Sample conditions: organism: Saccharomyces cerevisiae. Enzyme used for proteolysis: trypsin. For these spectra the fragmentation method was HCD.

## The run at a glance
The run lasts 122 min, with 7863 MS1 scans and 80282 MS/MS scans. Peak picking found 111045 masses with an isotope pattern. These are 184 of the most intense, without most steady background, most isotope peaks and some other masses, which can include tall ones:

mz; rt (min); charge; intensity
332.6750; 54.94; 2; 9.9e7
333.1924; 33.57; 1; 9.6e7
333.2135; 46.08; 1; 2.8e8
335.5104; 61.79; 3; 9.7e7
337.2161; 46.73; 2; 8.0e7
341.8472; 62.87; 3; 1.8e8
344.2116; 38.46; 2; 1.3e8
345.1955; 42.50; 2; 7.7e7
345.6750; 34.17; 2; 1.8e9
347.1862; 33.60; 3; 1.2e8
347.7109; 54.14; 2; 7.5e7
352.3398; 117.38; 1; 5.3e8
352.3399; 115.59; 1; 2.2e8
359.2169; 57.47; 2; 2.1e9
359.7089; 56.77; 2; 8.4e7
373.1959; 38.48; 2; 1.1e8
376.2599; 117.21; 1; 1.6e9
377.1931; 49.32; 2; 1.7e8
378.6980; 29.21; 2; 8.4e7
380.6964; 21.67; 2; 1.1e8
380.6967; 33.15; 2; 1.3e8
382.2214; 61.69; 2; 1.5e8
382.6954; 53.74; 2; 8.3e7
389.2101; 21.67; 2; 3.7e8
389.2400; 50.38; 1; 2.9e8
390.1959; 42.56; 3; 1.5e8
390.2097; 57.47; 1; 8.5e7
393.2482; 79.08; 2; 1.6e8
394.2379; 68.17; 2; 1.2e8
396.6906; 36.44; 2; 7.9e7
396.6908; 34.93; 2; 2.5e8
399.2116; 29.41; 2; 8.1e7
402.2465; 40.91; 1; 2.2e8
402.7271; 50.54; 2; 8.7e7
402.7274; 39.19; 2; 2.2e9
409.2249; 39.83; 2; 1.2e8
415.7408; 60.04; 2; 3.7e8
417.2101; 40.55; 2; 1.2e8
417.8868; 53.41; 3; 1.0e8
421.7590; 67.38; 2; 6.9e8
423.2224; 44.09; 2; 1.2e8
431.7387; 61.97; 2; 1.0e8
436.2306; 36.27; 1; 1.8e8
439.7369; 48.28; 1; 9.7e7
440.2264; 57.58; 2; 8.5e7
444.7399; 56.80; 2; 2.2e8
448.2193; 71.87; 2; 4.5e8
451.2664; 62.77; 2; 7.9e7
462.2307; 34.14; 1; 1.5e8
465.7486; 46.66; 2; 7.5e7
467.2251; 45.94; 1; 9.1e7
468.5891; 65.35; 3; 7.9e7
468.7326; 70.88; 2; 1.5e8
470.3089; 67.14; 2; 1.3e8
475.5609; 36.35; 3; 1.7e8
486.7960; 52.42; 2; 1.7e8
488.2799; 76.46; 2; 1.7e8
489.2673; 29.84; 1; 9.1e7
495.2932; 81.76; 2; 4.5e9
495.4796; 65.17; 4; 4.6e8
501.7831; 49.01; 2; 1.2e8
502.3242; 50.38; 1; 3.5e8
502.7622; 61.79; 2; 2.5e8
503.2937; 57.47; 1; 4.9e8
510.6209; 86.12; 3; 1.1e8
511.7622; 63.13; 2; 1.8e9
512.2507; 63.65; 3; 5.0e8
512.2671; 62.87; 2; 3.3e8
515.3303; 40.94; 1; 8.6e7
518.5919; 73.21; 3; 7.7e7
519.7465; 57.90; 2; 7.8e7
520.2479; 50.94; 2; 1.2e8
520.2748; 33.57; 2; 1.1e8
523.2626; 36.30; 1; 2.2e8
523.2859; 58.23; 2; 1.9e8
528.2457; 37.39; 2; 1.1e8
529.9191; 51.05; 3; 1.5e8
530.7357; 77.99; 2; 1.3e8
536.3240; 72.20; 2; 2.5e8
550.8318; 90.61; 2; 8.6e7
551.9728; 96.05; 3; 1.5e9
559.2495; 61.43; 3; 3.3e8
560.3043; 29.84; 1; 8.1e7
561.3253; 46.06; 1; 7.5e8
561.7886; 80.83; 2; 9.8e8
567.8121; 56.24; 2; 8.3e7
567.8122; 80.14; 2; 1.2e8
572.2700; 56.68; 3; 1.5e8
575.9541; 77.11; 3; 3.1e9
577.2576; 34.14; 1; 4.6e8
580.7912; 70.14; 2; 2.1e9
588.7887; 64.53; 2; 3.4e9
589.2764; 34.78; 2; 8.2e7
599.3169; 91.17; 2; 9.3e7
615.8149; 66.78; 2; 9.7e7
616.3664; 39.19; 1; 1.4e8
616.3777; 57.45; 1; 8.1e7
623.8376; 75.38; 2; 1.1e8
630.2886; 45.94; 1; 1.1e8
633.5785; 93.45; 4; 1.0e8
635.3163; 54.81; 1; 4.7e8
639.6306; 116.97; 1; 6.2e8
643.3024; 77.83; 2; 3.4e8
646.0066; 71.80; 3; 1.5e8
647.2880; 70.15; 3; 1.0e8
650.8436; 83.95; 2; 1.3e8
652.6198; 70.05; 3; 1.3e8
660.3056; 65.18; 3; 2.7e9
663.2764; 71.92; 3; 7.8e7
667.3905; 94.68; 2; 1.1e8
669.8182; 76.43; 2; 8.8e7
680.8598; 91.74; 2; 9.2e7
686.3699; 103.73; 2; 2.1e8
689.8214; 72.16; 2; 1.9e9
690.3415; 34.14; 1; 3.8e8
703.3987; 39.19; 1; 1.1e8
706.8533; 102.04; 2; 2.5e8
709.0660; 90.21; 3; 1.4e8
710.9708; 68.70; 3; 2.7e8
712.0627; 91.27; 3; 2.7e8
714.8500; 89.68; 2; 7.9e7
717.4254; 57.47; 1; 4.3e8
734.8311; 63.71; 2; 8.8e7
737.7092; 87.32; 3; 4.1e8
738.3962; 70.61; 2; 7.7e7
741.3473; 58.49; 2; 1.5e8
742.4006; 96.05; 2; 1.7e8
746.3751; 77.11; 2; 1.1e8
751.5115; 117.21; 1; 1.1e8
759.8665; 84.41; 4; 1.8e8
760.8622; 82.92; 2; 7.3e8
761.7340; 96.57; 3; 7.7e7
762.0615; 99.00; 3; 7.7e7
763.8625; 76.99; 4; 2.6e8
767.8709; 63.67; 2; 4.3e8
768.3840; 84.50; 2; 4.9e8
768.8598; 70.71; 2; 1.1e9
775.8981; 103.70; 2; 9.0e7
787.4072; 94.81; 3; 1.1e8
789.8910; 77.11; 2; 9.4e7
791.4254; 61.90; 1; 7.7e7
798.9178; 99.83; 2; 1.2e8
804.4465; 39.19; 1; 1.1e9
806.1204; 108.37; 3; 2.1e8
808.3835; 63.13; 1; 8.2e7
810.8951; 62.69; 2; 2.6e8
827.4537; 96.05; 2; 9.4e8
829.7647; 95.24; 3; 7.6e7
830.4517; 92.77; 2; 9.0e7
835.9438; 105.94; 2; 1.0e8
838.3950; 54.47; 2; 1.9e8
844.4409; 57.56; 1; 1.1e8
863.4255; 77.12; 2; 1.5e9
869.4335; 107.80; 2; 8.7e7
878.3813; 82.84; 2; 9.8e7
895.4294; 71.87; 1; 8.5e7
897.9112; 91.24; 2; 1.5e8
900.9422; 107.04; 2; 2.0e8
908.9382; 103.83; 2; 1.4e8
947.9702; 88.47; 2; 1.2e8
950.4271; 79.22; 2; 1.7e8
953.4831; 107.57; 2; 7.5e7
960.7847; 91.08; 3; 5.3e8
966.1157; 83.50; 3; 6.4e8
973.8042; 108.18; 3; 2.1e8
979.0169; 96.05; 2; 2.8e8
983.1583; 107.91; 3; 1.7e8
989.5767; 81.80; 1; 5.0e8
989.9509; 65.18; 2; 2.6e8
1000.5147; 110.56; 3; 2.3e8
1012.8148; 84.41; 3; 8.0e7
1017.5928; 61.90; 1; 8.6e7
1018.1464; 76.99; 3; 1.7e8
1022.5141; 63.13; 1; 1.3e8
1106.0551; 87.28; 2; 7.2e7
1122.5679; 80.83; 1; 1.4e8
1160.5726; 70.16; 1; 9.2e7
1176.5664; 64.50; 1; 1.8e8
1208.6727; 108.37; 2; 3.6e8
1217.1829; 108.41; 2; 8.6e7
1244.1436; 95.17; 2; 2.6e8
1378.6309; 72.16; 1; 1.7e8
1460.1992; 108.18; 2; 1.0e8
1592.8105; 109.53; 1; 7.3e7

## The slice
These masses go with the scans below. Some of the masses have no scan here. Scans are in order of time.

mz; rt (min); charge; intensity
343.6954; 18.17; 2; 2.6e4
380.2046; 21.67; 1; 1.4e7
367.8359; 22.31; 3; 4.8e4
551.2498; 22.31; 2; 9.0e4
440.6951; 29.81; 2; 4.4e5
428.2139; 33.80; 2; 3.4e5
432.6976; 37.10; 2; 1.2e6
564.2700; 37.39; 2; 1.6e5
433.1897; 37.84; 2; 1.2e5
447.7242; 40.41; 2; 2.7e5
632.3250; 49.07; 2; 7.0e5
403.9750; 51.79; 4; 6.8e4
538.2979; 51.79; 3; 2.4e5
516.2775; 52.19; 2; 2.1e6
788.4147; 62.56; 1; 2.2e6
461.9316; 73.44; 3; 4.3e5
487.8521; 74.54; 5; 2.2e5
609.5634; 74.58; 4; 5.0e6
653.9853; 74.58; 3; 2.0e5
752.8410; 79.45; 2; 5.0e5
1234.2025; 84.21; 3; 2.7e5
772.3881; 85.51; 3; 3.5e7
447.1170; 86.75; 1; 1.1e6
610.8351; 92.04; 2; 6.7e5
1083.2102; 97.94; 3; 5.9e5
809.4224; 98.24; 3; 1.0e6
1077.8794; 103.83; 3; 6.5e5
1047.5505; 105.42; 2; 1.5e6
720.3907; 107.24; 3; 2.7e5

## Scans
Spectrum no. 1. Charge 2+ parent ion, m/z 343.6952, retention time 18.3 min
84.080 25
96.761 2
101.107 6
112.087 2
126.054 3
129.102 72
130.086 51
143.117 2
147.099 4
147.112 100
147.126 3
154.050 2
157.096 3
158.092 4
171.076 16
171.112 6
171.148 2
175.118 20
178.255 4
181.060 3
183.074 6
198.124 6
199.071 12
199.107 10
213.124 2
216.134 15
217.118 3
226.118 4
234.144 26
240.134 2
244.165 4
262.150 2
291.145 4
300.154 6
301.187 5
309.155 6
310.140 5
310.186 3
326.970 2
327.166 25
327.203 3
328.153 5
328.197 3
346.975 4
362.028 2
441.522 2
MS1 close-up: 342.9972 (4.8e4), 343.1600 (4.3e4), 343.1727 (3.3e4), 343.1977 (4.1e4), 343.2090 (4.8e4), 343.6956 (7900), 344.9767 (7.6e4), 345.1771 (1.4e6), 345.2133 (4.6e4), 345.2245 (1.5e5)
Plausible peptides: none found

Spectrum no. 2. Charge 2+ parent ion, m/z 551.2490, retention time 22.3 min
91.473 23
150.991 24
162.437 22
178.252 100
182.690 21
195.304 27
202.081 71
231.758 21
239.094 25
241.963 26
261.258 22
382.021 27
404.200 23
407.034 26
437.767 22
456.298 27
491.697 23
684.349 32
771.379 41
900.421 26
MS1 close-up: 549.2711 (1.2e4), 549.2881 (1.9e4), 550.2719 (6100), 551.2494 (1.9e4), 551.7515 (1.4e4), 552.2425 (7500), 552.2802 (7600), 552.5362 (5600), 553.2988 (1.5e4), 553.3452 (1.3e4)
Plausible peptides:
1. SNESTANNHK 90%
Explained peaks: 202.08 -> b2 | 771.38 -> y7 | 684.35 -> y6 | 900.42 -> y8

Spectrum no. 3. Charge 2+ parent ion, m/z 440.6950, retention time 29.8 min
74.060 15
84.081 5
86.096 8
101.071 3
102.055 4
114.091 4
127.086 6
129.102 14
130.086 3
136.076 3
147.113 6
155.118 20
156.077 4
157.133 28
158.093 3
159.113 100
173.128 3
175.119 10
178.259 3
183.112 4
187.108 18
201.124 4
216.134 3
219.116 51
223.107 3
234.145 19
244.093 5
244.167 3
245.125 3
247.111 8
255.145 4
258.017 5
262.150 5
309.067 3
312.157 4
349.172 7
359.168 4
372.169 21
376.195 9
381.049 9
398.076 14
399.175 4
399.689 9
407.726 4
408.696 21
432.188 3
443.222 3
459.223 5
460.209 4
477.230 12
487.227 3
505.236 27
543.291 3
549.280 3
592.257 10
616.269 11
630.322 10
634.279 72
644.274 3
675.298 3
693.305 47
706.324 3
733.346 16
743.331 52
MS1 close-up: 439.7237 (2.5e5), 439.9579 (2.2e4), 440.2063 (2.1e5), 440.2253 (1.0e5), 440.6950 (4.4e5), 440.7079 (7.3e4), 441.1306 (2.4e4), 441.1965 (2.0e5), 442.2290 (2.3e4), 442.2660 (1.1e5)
Plausible peptides:
1. M[Oxidation]VEENSR 99%
Explained peaks: 634.28 -> y5 | 219.12 -> a2 | 505.24 -> y4 | 408.70 -> precursor-CH4SO++ | 733.35 -> y6 | 616.27 -> y5-H2O | 175.12 -> y1 | 376.20 -> y3 | 247.11 -> b2 | 262.15 -> y2 | 102.06 -> immonium E | 183.11 -> b2-CH4SO | 359.17 -> y3-NH3 | 312.16 -> b3-CH4SO | 487.23 -> y4-H2O | 245.13 -> y2-NH3 | 158.09 -> y1-NH3

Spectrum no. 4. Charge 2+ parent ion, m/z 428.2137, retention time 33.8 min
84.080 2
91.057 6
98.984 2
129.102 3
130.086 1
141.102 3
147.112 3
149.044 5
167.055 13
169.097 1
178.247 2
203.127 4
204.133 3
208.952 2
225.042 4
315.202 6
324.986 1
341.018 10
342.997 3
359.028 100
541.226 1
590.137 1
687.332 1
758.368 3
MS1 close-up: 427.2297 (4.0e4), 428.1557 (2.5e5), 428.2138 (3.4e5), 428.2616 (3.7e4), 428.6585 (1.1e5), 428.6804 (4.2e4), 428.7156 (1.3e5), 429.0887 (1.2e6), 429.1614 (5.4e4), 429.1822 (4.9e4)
Plausible peptides:
1. PADDAAPAK 85%
Explained peaks: 315.20 -> y3 | 129.10 -> y1-H2O | 141.10 -> a2 | 758.37 -> y8 | 147.11 -> y1 | 84.08 -> immonium K-NH3 | 130.09 -> y1-NH3 | 169.10 -> b2 | 687.33 -> y7 | 541.23 -> b6

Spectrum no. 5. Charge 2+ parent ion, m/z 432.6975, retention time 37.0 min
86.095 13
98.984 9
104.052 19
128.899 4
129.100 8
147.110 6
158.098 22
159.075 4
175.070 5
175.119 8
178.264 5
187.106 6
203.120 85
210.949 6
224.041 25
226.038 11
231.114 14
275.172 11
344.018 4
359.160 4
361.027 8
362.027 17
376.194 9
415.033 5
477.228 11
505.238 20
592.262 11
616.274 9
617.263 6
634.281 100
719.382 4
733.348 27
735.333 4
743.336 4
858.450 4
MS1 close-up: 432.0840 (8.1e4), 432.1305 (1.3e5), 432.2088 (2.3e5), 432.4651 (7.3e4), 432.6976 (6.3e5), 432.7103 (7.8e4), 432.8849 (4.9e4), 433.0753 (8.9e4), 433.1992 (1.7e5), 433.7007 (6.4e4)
Relative to scan 3, this peptide measures about 16.00 Da lighter. The peaks in common include that scan's y1, y3, y4, y5 and y6. Moved by the same mass: that scan's b2 to 231.11.
Plausible peptides:
1. MVEENSR 99%
Explained peaks: 634.28 -> y5 | 203.12 -> a2 | 733.35 -> y6 | 505.24 -> y4 | 104.05 -> immonium M | 231.11 -> b2 | 376.19 -> y3 | 616.27 -> y5-H2O | 175.12 -> y1

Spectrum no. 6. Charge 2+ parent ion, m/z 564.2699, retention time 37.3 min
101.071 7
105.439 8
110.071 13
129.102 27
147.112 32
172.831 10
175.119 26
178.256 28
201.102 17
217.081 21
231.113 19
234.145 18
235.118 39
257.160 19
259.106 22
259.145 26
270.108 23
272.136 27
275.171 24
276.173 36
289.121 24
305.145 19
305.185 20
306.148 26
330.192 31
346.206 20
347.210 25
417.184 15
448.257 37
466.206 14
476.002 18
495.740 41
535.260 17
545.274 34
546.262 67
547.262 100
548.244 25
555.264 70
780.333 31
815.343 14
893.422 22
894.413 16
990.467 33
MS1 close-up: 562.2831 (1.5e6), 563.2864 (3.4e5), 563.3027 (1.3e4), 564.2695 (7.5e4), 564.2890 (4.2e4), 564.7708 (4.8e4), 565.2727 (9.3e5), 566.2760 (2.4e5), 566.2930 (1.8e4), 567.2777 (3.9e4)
Plausible peptides:
1. HPLGDTSDASK 99%
Explained peaks: 555.26 -> precursor-H2O++ | 495.74 -> y10++ | 235.12 -> b2 | 990.47 -> y10 | 147.11 -> y1 | 780.33 -> y8 | 330.19 -> b3-H2O | 129.10 -> y1-H2O | 893.42 -> y9 | 305.19 -> y3 | 234.15 -> y2 | 894.41 -> b9 | 110.07 -> immonium H

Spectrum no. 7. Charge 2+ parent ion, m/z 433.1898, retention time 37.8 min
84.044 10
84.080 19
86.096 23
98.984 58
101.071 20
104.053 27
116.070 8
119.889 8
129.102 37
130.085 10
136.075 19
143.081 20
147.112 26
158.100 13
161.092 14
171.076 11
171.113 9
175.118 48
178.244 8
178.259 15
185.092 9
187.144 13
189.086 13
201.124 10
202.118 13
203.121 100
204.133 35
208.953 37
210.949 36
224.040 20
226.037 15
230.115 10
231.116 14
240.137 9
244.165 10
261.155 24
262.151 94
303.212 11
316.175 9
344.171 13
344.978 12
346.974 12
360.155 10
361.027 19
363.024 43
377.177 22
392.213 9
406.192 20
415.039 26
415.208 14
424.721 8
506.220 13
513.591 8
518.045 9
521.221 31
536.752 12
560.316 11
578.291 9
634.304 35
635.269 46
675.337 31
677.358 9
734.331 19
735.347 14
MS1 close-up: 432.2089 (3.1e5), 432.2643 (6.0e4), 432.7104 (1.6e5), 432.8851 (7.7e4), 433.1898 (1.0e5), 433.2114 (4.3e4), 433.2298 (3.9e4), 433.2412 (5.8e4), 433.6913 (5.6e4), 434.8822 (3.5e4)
Relative to scan 5, the neutral mass is about 0.98 Da heavier. Shared peaks include that scan's b2 and y1. Moved by the same mass: that scan's y3 to 377.18, y4 to 506.22, y6 to 734.33.
Plausible peptides:
1. MVEEN[Deamidated]SR 99%
Explained peaks: 203.12 -> a2 | 262.15 -> y2 | 175.12 -> y1 | 104.05 -> immonium M | 377.18 -> y3 | 734.33 -> y6 | 231.12 -> b2 | 506.22 -> y4 | 360.16 -> b3 | 84.04 -> immonium E-H2O

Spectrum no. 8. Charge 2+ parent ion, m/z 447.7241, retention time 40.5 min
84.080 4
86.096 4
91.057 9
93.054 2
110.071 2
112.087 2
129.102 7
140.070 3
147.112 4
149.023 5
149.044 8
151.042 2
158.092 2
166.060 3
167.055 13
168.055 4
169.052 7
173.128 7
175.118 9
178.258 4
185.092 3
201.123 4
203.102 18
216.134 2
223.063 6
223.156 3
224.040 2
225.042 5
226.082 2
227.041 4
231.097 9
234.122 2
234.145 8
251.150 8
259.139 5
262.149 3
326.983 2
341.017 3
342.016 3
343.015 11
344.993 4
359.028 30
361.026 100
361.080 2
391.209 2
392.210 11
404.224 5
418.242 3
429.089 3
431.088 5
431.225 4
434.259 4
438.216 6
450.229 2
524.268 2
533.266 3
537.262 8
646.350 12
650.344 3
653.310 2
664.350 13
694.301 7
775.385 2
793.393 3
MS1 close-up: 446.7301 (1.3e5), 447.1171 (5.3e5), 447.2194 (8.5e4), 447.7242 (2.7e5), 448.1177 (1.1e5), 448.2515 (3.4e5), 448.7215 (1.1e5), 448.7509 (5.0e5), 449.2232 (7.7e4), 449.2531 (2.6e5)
Plausible peptides:
1. TETESISK 99%
Explained peaks: 203.10 -> a2 | 664.35 -> y6 | 231.10 -> b2 | 234.15 -> y2 | 129.10 -> y1-H2O | 84.08 -> immonium K-NH3 | 147.11 -> y1 | 434.26 -> y4 | 86.10 -> immonium L/I | 793.39 -> y7 | 775.39 -> y7-H2O | 216.13 -> y2-H2O

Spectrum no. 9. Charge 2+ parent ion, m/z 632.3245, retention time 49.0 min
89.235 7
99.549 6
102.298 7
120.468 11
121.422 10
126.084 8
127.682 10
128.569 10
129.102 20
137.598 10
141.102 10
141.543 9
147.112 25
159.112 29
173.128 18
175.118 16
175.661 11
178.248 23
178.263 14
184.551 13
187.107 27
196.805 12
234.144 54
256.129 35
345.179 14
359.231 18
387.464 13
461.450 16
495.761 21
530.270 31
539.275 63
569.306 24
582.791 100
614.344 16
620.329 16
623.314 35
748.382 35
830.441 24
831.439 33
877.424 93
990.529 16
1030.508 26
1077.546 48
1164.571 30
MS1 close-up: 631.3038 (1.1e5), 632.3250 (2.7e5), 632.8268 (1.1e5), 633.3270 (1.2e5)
Plausible peptides:
1. VSSIEQKEESK 99%
Explained peaks: 582.79 -> y10++ | 877.42 -> y7 | 539.28 -> y9++ | 234.14 -> y2 | 1077.55 -> y9 | 748.38 -> y6 | 623.31 -> precursor-H2O++ | 256.13 -> b3-H2O | 530.27 -> y9-H2O++ | 1164.57 -> y10 | 159.11 -> a2 | 187.11 -> b2 | 1030.51 -> b9 | 147.11 -> y1 | 495.76 -> y8++ | 129.10 -> y1-H2O | 620.33 -> y5 | 345.18 -> y3-H2O

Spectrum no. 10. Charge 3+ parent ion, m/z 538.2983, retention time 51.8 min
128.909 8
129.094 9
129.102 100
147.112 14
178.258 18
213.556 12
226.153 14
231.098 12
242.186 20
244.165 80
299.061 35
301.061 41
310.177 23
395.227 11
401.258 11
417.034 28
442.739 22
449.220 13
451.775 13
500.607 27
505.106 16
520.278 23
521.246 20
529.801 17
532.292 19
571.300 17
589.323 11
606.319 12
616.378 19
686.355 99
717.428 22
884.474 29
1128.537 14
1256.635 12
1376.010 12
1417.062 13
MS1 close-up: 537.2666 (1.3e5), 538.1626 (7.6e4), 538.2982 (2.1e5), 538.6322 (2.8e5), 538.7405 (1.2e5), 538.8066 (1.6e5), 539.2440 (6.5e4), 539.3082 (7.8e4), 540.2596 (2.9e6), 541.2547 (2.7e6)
Plausible peptides:
1. IKTEEKPEETAIPK 90%
Explained peaks: 129.10 -> y1-H2O | 686.36 -> y12++ | 244.17 -> y2 | 884.47 -> y8 | 442.74 -> y8++ | 242.19 -> b2 | 532.29 -> precursor-H2O+++ | 147.11 -> y1 | 226.15 -> y2-H2O | 1256.64 -> b11

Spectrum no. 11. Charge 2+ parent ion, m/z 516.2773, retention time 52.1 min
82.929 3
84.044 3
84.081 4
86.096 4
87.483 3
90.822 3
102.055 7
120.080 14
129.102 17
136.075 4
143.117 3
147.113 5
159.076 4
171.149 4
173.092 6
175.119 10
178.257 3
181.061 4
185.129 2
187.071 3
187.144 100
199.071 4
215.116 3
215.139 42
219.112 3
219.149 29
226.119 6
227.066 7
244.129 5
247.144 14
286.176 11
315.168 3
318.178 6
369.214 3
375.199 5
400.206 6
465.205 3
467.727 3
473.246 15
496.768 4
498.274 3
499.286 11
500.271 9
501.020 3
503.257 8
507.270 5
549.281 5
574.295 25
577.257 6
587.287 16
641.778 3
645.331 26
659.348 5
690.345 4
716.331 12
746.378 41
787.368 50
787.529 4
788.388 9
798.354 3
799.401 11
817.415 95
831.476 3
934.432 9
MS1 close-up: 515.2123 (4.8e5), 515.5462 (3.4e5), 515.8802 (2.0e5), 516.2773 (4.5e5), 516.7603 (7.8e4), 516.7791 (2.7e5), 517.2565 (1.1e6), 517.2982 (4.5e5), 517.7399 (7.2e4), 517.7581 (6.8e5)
Plausible peptides:
1. TLATAAQAER 99%
Explained peaks: 187.14 -> a2 | 817.42 -> y8 | 215.14 -> b2 | 746.38 -> y7 | 645.33 -> y6 | 574.30 -> y5 | 799.40 -> y8-H2O | 286.18 -> b3 | 175.12 -> y1 | 503.26 -> y4 | 102.06 -> immonium E | 173.09 -> int AT | 400.21 -> y8-H2O++ | 226.12 -> int ATA-H2O | 507.27 -> precursor-H2O++ | 375.20 -> y3 | 244.13 -> int ATA | 86.10 -> immonium L/I | 315.17 -> int ATAA | 84.04 -> immonium E-H2O | 369.21 -> b4-H2O | 185.13 -> int LA
Probably co-isolated: VFAENPNSR (2+, m/z 517.26): 247.14 -> b2 | 473.25 -> y4 | 587.29 -> y5 | 716.33 -> y6 | 787.37 -> y7 | 934.43 -> y8

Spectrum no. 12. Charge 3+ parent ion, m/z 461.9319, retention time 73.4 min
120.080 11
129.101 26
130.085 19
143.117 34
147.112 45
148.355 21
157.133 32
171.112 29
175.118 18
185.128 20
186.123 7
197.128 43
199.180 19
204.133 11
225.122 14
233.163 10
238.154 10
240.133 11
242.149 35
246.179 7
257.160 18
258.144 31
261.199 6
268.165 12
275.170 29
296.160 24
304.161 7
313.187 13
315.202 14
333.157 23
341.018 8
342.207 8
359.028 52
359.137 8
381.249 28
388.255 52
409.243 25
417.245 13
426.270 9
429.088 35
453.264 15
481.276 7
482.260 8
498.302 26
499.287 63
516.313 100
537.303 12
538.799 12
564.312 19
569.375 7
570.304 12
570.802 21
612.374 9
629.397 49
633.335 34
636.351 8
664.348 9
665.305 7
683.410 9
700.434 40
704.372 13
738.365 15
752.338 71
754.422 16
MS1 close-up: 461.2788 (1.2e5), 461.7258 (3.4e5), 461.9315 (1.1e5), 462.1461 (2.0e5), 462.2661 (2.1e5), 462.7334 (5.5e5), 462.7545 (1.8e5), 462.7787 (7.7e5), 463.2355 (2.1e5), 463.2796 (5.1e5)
Plausible peptides:
1. LLQM[Oxidation]KPGPWLGK 90%
Explained peaks: 147.11 -> y1 | 129.10 -> y1-H2O | 570.80 -> y10-NH3++ | 130.09 -> y1-NH3 | 199.18 -> a2 | 754.42 -> y7 | 204.13 -> y2 | 186.12 -> y2-H2O

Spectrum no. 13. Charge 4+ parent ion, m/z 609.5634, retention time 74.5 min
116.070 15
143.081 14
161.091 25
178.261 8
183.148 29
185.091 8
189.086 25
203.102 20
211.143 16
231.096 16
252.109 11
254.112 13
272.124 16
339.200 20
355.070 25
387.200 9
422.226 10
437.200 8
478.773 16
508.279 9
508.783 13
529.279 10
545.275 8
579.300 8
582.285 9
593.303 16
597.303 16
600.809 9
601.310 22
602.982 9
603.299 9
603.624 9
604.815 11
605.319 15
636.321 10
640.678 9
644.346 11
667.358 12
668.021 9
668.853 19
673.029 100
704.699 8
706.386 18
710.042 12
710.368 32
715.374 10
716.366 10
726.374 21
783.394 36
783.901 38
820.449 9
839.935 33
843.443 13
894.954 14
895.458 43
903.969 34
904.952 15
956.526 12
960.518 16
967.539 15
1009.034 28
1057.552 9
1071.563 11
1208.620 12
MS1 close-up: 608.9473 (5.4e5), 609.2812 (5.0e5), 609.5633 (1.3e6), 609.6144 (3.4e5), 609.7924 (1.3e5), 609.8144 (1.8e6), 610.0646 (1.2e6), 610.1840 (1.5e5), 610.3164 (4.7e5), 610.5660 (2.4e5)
Plausible peptides:
1. STTEPIQLNN[Deamidated]KHDLHLRPGTY 90%
2. STTEPIQLN[Deamidated]NKHDLHLRPGTY 5%
These differ only in where the modification sits.
Explained peaks for the leading candidate: 673.03 -> y17+++ | 895.46 -> y15-NH3++ | 783.90 -> y13++ iso1 | 783.39 -> y13++ | 903.97 -> y15++ | 839.94 -> y14++ | 183.15 -> int PI-CO | 1009.03 -> y17++ | 161.09 -> a2 | 189.09 -> b2 | 726.37 -> y12++ | 203.10 -> int TT | 339.20 -> int PIQ | 668.85 -> y11++ | 706.39 -> y6 | 593.30 -> y5 | 211.14 -> int PI | 272.12 -> b3-H2O | 960.52 -> y16++ | 478.77 -> y8++ | 231.10 -> int TE | 605.32 -> precursor-NH3++++ | 894.95 -> y15-H2O++ | 843.44 -> y7 | 1208.62 -> y10 | 956.53 -> y8 | 1071.56 -> y9 | 604.82 -> y10++ | 422.23 -> y7++ | 640.68 -> y16+++ | 602.98 -> y15+++ | 185.09 -> int TT-H2O | 437.20 -> y4

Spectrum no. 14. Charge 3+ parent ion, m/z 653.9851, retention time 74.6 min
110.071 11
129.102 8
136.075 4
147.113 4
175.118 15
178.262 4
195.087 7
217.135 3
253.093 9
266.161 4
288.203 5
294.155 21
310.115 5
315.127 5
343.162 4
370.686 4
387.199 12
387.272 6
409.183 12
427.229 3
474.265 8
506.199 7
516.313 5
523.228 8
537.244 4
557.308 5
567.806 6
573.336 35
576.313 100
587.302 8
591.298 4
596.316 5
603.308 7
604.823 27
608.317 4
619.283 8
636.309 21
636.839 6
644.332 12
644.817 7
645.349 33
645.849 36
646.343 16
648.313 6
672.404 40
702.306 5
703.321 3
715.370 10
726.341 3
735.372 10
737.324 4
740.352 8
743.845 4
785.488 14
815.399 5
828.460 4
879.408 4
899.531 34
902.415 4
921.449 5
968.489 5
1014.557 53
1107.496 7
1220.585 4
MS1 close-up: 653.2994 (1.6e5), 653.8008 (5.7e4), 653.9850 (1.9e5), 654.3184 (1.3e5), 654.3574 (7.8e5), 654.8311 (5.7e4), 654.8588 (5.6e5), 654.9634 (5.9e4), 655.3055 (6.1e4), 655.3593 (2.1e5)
Plausible peptides:
1. KFNTEESGVDLHELADR 90%
Explained peaks: 175.12 -> y1 | 110.07 -> immonium H | 474.27 -> y4 | 603.31 -> y5 | 1107.50 -> b10 | 648.31 -> precursor-NH3+++ | 968.49 -> y8 | 1220.59 -> b11 | 370.69 -> y6++ | 743.85 -> b13++ | 427.23 -> y7++ | 726.34 -> y13-H2O++

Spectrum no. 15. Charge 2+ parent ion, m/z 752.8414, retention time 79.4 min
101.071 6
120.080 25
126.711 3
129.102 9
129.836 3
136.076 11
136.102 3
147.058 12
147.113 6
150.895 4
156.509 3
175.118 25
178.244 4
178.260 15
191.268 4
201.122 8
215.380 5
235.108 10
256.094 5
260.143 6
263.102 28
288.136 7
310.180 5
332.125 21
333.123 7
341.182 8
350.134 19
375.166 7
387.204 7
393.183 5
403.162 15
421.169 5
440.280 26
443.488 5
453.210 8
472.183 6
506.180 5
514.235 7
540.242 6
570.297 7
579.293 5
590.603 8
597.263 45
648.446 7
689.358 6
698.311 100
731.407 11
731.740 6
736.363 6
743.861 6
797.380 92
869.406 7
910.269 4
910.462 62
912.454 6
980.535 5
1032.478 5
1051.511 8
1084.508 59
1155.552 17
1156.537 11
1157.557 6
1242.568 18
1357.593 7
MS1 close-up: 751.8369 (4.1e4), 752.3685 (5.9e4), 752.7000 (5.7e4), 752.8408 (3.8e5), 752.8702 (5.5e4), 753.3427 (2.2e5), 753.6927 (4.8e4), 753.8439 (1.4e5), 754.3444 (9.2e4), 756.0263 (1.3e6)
Plausible peptides:
1. FDSAC[+71.0371]LVTGSYDR 90%
Explained peaks: 698.31 -> y6 | 797.38 -> y7 | 910.46 -> y8 | 1084.51 -> y9 | 597.26 -> y5 | 263.10 -> b2 | 120.08 -> immonium F | 175.12 -> y1 | 332.13 -> b3-H2O | 350.13 -> b3 | 1242.57 -> y11 | 1155.55 -> y10 | 403.16 -> b4-H2O | 136.08 -> immonium Y | 235.11 -> a2 | 453.21 -> y3 | 201.12 -> int VT | 288.14 -> int C[+71.0371]L | 1357.59 -> y12 | 333.12 -> int SAC[+71.0371] | 387.20 -> int C[+71.0371]LV | 540.24 -> y4 | 260.14 -> int C[+71.0371]L-CO | 421.17 -> b4

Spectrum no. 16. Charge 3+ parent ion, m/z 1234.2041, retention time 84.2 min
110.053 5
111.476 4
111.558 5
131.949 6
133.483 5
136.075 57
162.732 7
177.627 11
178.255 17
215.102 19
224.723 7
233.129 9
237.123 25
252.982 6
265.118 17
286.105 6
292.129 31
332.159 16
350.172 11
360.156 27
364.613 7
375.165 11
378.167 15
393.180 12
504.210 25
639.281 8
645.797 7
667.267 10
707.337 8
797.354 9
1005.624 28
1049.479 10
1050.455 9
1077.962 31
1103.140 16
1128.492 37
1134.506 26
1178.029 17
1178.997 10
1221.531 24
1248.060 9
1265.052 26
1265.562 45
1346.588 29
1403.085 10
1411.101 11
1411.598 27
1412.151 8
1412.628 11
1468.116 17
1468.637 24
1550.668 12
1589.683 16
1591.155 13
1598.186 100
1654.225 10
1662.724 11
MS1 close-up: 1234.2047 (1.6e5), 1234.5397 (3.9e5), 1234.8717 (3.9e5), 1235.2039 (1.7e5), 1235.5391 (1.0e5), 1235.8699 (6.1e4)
Plausible peptides:
1. [Acetyl]-ATYQPYNEYSSVTGGGFENSESRPGSGESETNTR 90%
Explained peaks: 1598.19 -> y30++ | 136.08 -> immonium Y | 1265.56 -> y25++ iso1 | 1128.49 -> y22++ | 1077.96 -> y21++ | 292.13 -> int YQ | 1346.59 -> y26++ | 360.16 -> b3-H2O | 1411.60 -> y27++ iso1 | 1265.05 -> y25++ | 1134.51 -> y11 | 504.21 -> int PYNE | 237.12 -> y4-H2O++ | 1221.53 -> y24++ | 215.10 -> b2 | 1468.12 -> y28++ | 1178.03 -> y23++ | 265.12 -> int TY | 1589.68 -> y30-NH3++ | 378.17 -> b3 | 1411.10 -> y27++ | 375.17 -> int PYN | 350.17 -> a3 | 667.27 -> int PYNEY | 797.35 -> y15++ | 707.34 -> y6 | 645.80 -> y12++

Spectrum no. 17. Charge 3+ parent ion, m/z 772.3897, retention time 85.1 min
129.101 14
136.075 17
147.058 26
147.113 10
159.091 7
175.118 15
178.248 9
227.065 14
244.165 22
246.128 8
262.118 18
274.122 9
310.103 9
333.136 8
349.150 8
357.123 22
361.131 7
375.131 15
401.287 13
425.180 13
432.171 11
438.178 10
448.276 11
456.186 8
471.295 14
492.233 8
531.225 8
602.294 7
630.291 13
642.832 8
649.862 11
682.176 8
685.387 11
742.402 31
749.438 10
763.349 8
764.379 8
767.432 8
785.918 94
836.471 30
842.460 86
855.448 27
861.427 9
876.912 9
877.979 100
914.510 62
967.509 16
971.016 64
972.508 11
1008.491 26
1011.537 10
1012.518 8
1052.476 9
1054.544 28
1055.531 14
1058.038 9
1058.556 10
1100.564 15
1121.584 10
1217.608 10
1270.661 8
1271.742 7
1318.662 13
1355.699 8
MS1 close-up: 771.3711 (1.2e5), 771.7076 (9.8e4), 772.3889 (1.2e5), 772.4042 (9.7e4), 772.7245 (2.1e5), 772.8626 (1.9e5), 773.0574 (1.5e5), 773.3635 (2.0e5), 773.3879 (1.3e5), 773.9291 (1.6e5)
Plausible peptides:
1. EAC[+71.0371]WAISNASSGGLQRPDIIR 90%
Explained peaks: 877.98 -> y17++ | 785.92 -> y15++ | 842.46 -> y16++ | 971.02 -> y18++ | 742.40 -> y14++ | 357.12 -> b3-H2O | 175.12 -> y1 | 375.13 -> b3 | 401.29 -> y3 | 432.17 -> int AC[+71.0371]W | 649.86 -> y12++ | 685.39 -> y13++ | 1058.04 -> y19++ | 333.14 -> int C[+71.0371]W-CO | 159.09 -> immonium W | 361.13 -> int C[+71.0371]W

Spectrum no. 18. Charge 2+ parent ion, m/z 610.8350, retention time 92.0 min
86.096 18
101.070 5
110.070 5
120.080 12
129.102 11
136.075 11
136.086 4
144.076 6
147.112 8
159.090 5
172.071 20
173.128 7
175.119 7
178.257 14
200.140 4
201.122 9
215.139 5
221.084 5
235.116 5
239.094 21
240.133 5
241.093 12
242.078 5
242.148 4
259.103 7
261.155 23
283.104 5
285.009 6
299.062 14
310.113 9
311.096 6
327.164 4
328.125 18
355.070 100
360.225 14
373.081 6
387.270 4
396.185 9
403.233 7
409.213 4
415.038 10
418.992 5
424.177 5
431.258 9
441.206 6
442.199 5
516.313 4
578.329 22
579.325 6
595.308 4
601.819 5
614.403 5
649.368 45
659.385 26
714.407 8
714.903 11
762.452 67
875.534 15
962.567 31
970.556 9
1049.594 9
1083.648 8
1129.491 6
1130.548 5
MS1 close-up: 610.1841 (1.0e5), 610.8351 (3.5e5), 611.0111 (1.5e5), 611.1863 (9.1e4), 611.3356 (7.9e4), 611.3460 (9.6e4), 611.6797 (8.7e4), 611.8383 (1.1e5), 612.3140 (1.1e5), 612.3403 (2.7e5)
Plausible peptides:
1. NGSSIIAFAVGGK 99%
Explained peaks: 762.45 -> y8 | 649.37 -> y7 | 962.57 -> y10 | 261.16 -> y3 | 578.33 -> y6 | 172.07 -> b2 | 328.13 -> b4-H2O | 86.10 -> immonium L/I | 875.53 -> y9 | 360.23 -> y4 | 120.08 -> immonium F | 241.09 -> b3-H2O | 129.10 -> y1-H2O | 431.26 -> y5 | 1049.59 -> y11 | 201.12 -> int SI | 147.11 -> y1 | 173.13 -> int SI-CO | 259.10 -> b3 | 403.23 -> int IAFA | 441.21 -> b5-H2O | 144.08 -> a2 | 242.08 -> b3-NH3 | 442.20 -> b5-NH3

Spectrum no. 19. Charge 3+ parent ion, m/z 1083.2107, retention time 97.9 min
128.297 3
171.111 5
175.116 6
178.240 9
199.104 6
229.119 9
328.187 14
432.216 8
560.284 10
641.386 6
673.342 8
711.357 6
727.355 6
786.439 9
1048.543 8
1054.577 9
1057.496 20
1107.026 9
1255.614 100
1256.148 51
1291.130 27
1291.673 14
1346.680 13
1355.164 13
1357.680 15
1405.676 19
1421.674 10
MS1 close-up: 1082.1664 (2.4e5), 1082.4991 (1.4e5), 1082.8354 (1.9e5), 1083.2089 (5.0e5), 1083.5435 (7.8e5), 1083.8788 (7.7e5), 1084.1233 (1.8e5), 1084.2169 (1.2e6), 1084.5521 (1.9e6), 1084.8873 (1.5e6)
Plausible peptides:
1. GLLTSGAQSLVSKPVSEGDPEM[Oxidation]FDILQQER 60%
Explained peaks: 1421.67 -> y11 | 560.28 -> y4 | 786.44 -> y6 | 432.22 -> y3 | 1048.54 -> y8 | 711.36 -> b8-NH3 | 175.12 -> y1 | 171.11 -> b2

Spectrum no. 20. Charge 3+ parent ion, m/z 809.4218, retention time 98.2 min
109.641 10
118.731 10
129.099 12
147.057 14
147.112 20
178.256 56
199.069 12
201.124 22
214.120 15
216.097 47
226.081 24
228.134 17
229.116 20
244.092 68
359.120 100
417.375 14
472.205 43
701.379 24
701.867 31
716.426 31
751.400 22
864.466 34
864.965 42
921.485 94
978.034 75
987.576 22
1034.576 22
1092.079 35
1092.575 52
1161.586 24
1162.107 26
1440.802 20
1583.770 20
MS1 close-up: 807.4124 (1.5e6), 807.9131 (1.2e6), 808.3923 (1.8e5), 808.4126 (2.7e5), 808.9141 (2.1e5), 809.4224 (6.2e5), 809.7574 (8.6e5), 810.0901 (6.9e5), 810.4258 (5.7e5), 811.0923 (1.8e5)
Plausible peptides:
1. NEDLLNLNVALDDRN[Deamidated]GQSALIK 85%
Explained peaks: 359.12 -> b3 | 921.49 -> y17++ | 978.03 -> y18++ | 244.09 -> b2 | 1092.58 -> y20++ iso1 | 216.10 -> a2 | 472.21 -> b4 | 864.97 -> y16++ iso1 | 1092.08 -> y20++ | 864.47 -> y16++ | 716.43 -> y7 | 226.08 -> b2-H2O | 701.38 -> y13++ | 201.12 -> int DL-CO | 1034.58 -> y19++ | 987.58 -> y9 | 229.12 -> int DL | 147.11 -> y1 | 228.13 -> int LN | 214.12 -> int NV

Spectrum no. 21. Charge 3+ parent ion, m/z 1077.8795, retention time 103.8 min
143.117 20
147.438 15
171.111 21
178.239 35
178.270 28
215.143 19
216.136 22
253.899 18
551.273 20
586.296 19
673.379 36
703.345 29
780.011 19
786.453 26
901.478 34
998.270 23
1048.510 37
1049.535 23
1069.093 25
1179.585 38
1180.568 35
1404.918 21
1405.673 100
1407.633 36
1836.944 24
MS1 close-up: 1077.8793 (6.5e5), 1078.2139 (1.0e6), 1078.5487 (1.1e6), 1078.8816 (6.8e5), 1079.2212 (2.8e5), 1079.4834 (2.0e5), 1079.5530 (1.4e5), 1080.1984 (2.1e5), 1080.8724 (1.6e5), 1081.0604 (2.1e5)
Plausible peptides:
1. GLLTSGAQSLVSKPVSEGDPEMFDILQQER 60%
Explained peaks: 1405.67 -> y11 | 1179.59 -> y9 | 901.48 -> y7 | 703.35 -> y11++ | 786.45 -> y6 | 171.11 -> b2 | 143.12 -> a2

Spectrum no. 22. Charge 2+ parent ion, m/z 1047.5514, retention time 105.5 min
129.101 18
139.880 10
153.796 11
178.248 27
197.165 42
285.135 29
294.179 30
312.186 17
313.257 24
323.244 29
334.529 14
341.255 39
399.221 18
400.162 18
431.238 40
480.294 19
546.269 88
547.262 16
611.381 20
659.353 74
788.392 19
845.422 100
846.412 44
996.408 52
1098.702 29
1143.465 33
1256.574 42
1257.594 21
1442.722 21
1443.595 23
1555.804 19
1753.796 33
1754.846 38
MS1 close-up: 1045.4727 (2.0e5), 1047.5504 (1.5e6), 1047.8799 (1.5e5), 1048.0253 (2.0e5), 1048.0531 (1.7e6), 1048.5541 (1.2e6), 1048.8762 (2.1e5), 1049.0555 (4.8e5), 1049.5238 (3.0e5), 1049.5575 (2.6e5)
Plausible peptides:
1. KVLPTLSVLFC[+47.9847]GEIDHFK 40%
Explained peaks: 845.42 -> y7 | 546.27 -> y4 | 659.35 -> y5 | 996.41 -> y8 | 1256.57 -> y10 | 431.24 -> y3 | 341.26 -> b3 | 1143.47 -> y9 | 294.18 -> y2 | 285.14 -> int HF | 323.24 -> b3-H2O | 1098.70 -> b10 | 313.26 -> a3 | 611.38 -> int PTLSVL | 788.39 -> y6 | 399.22 -> int PTLS | 400.16 -> int DHF | 129.10 -> y1-H2O

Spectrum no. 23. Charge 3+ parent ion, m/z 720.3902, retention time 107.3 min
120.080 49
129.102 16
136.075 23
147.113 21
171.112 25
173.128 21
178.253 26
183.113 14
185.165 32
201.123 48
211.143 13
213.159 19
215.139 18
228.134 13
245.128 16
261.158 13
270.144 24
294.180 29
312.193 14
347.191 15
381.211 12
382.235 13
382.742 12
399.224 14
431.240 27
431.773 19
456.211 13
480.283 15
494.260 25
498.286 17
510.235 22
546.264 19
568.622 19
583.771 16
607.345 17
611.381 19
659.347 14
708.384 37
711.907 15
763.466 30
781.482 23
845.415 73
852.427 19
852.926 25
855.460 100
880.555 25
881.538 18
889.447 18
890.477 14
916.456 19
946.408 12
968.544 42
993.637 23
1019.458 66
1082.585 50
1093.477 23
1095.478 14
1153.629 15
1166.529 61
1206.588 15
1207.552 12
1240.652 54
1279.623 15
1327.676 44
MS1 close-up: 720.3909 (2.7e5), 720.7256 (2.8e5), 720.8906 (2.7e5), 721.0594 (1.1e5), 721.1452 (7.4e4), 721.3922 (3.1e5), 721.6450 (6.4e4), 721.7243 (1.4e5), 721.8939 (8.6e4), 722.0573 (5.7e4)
Plausible peptides:
1. [+42.0106]-KVLPTLSVLFC[+71.0371]GEIDHFK 30%
Explained peaks: 845.42 -> y7 | 1019.46 -> y8 | 1166.53 -> y9 | 120.08 -> immonium F | 763.47 -> b7-H2O | 294.18 -> y2 | 431.24 -> y3 | 880.56 -> b8 | 171.11 -> b1 | 781.48 -> b7 | 993.64 -> b9 | 510.24 -> y8++ | 147.11 -> y1 | 431.77 -> b8-H2O++ | 546.26 -> y4 | 583.77 -> y9++ | 129.10 -> y1-H2O | 1279.62 -> y10 | 659.35 -> y5 | 312.19 -> int LPT | 399.22 -> int PTLS | 382.24 -> b7-H2O++

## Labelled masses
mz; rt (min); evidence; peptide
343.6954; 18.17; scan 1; no label
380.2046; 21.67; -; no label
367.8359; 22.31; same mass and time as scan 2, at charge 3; SNESTANNHK
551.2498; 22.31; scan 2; SNESTANNHK
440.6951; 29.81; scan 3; M[Oxidation]VEENSR
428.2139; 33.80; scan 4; PADDAAPAK
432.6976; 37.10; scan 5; MVEENSR
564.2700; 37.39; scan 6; HPLGDTSDASK
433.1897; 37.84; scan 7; MVEEN[Deamidated]SR
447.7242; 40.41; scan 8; TETESISK
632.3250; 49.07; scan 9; VSSIEQKEESK
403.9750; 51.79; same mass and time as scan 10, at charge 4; IKTEEKPEETAIPK
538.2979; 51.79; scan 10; IKTEEKPEETAIPK
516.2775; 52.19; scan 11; TLATAAQAER
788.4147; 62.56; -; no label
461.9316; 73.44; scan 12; LLQM[Oxidation]KPGPWLGK
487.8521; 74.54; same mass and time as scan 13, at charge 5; STTEPIQLNN[Deamidated]KHDLHLRPGTY (site uncertain)
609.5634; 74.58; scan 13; STTEPIQLNN[Deamidated]KHDLHLRPGTY (site uncertain)
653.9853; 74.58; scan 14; KFNTEESGVDLHELADR
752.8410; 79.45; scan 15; FDSAC[+71.0371]LVTGSYDR
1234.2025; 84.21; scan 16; [Acetyl]-ATYQPYNEYSSVTGGGFENSESRPGSGESETNTR
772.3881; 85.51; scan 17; EAC[+71.0371]WAISNASSGGLQRPDIIR
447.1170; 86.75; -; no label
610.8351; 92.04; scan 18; NGSSIIAFAVGGK
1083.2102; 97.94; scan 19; GLLTSGAQSLVSKPVSEGDPEM[Oxidation]FDILQQER (uncertain)
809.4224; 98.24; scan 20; NEDLLNLNVALDDRN[Deamidated]GQSALIK
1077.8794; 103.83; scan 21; GLLTSGAQSLVSKPVSEGDPEMFDILQQER (uncertain)
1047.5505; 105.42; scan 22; KVLPTLSVLFC[+47.9847]GEIDHFK (only a guess)
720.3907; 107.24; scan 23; [+42.0106]-KVLPTLSVLFC[+71.0371]GEIDHFK (only a guess)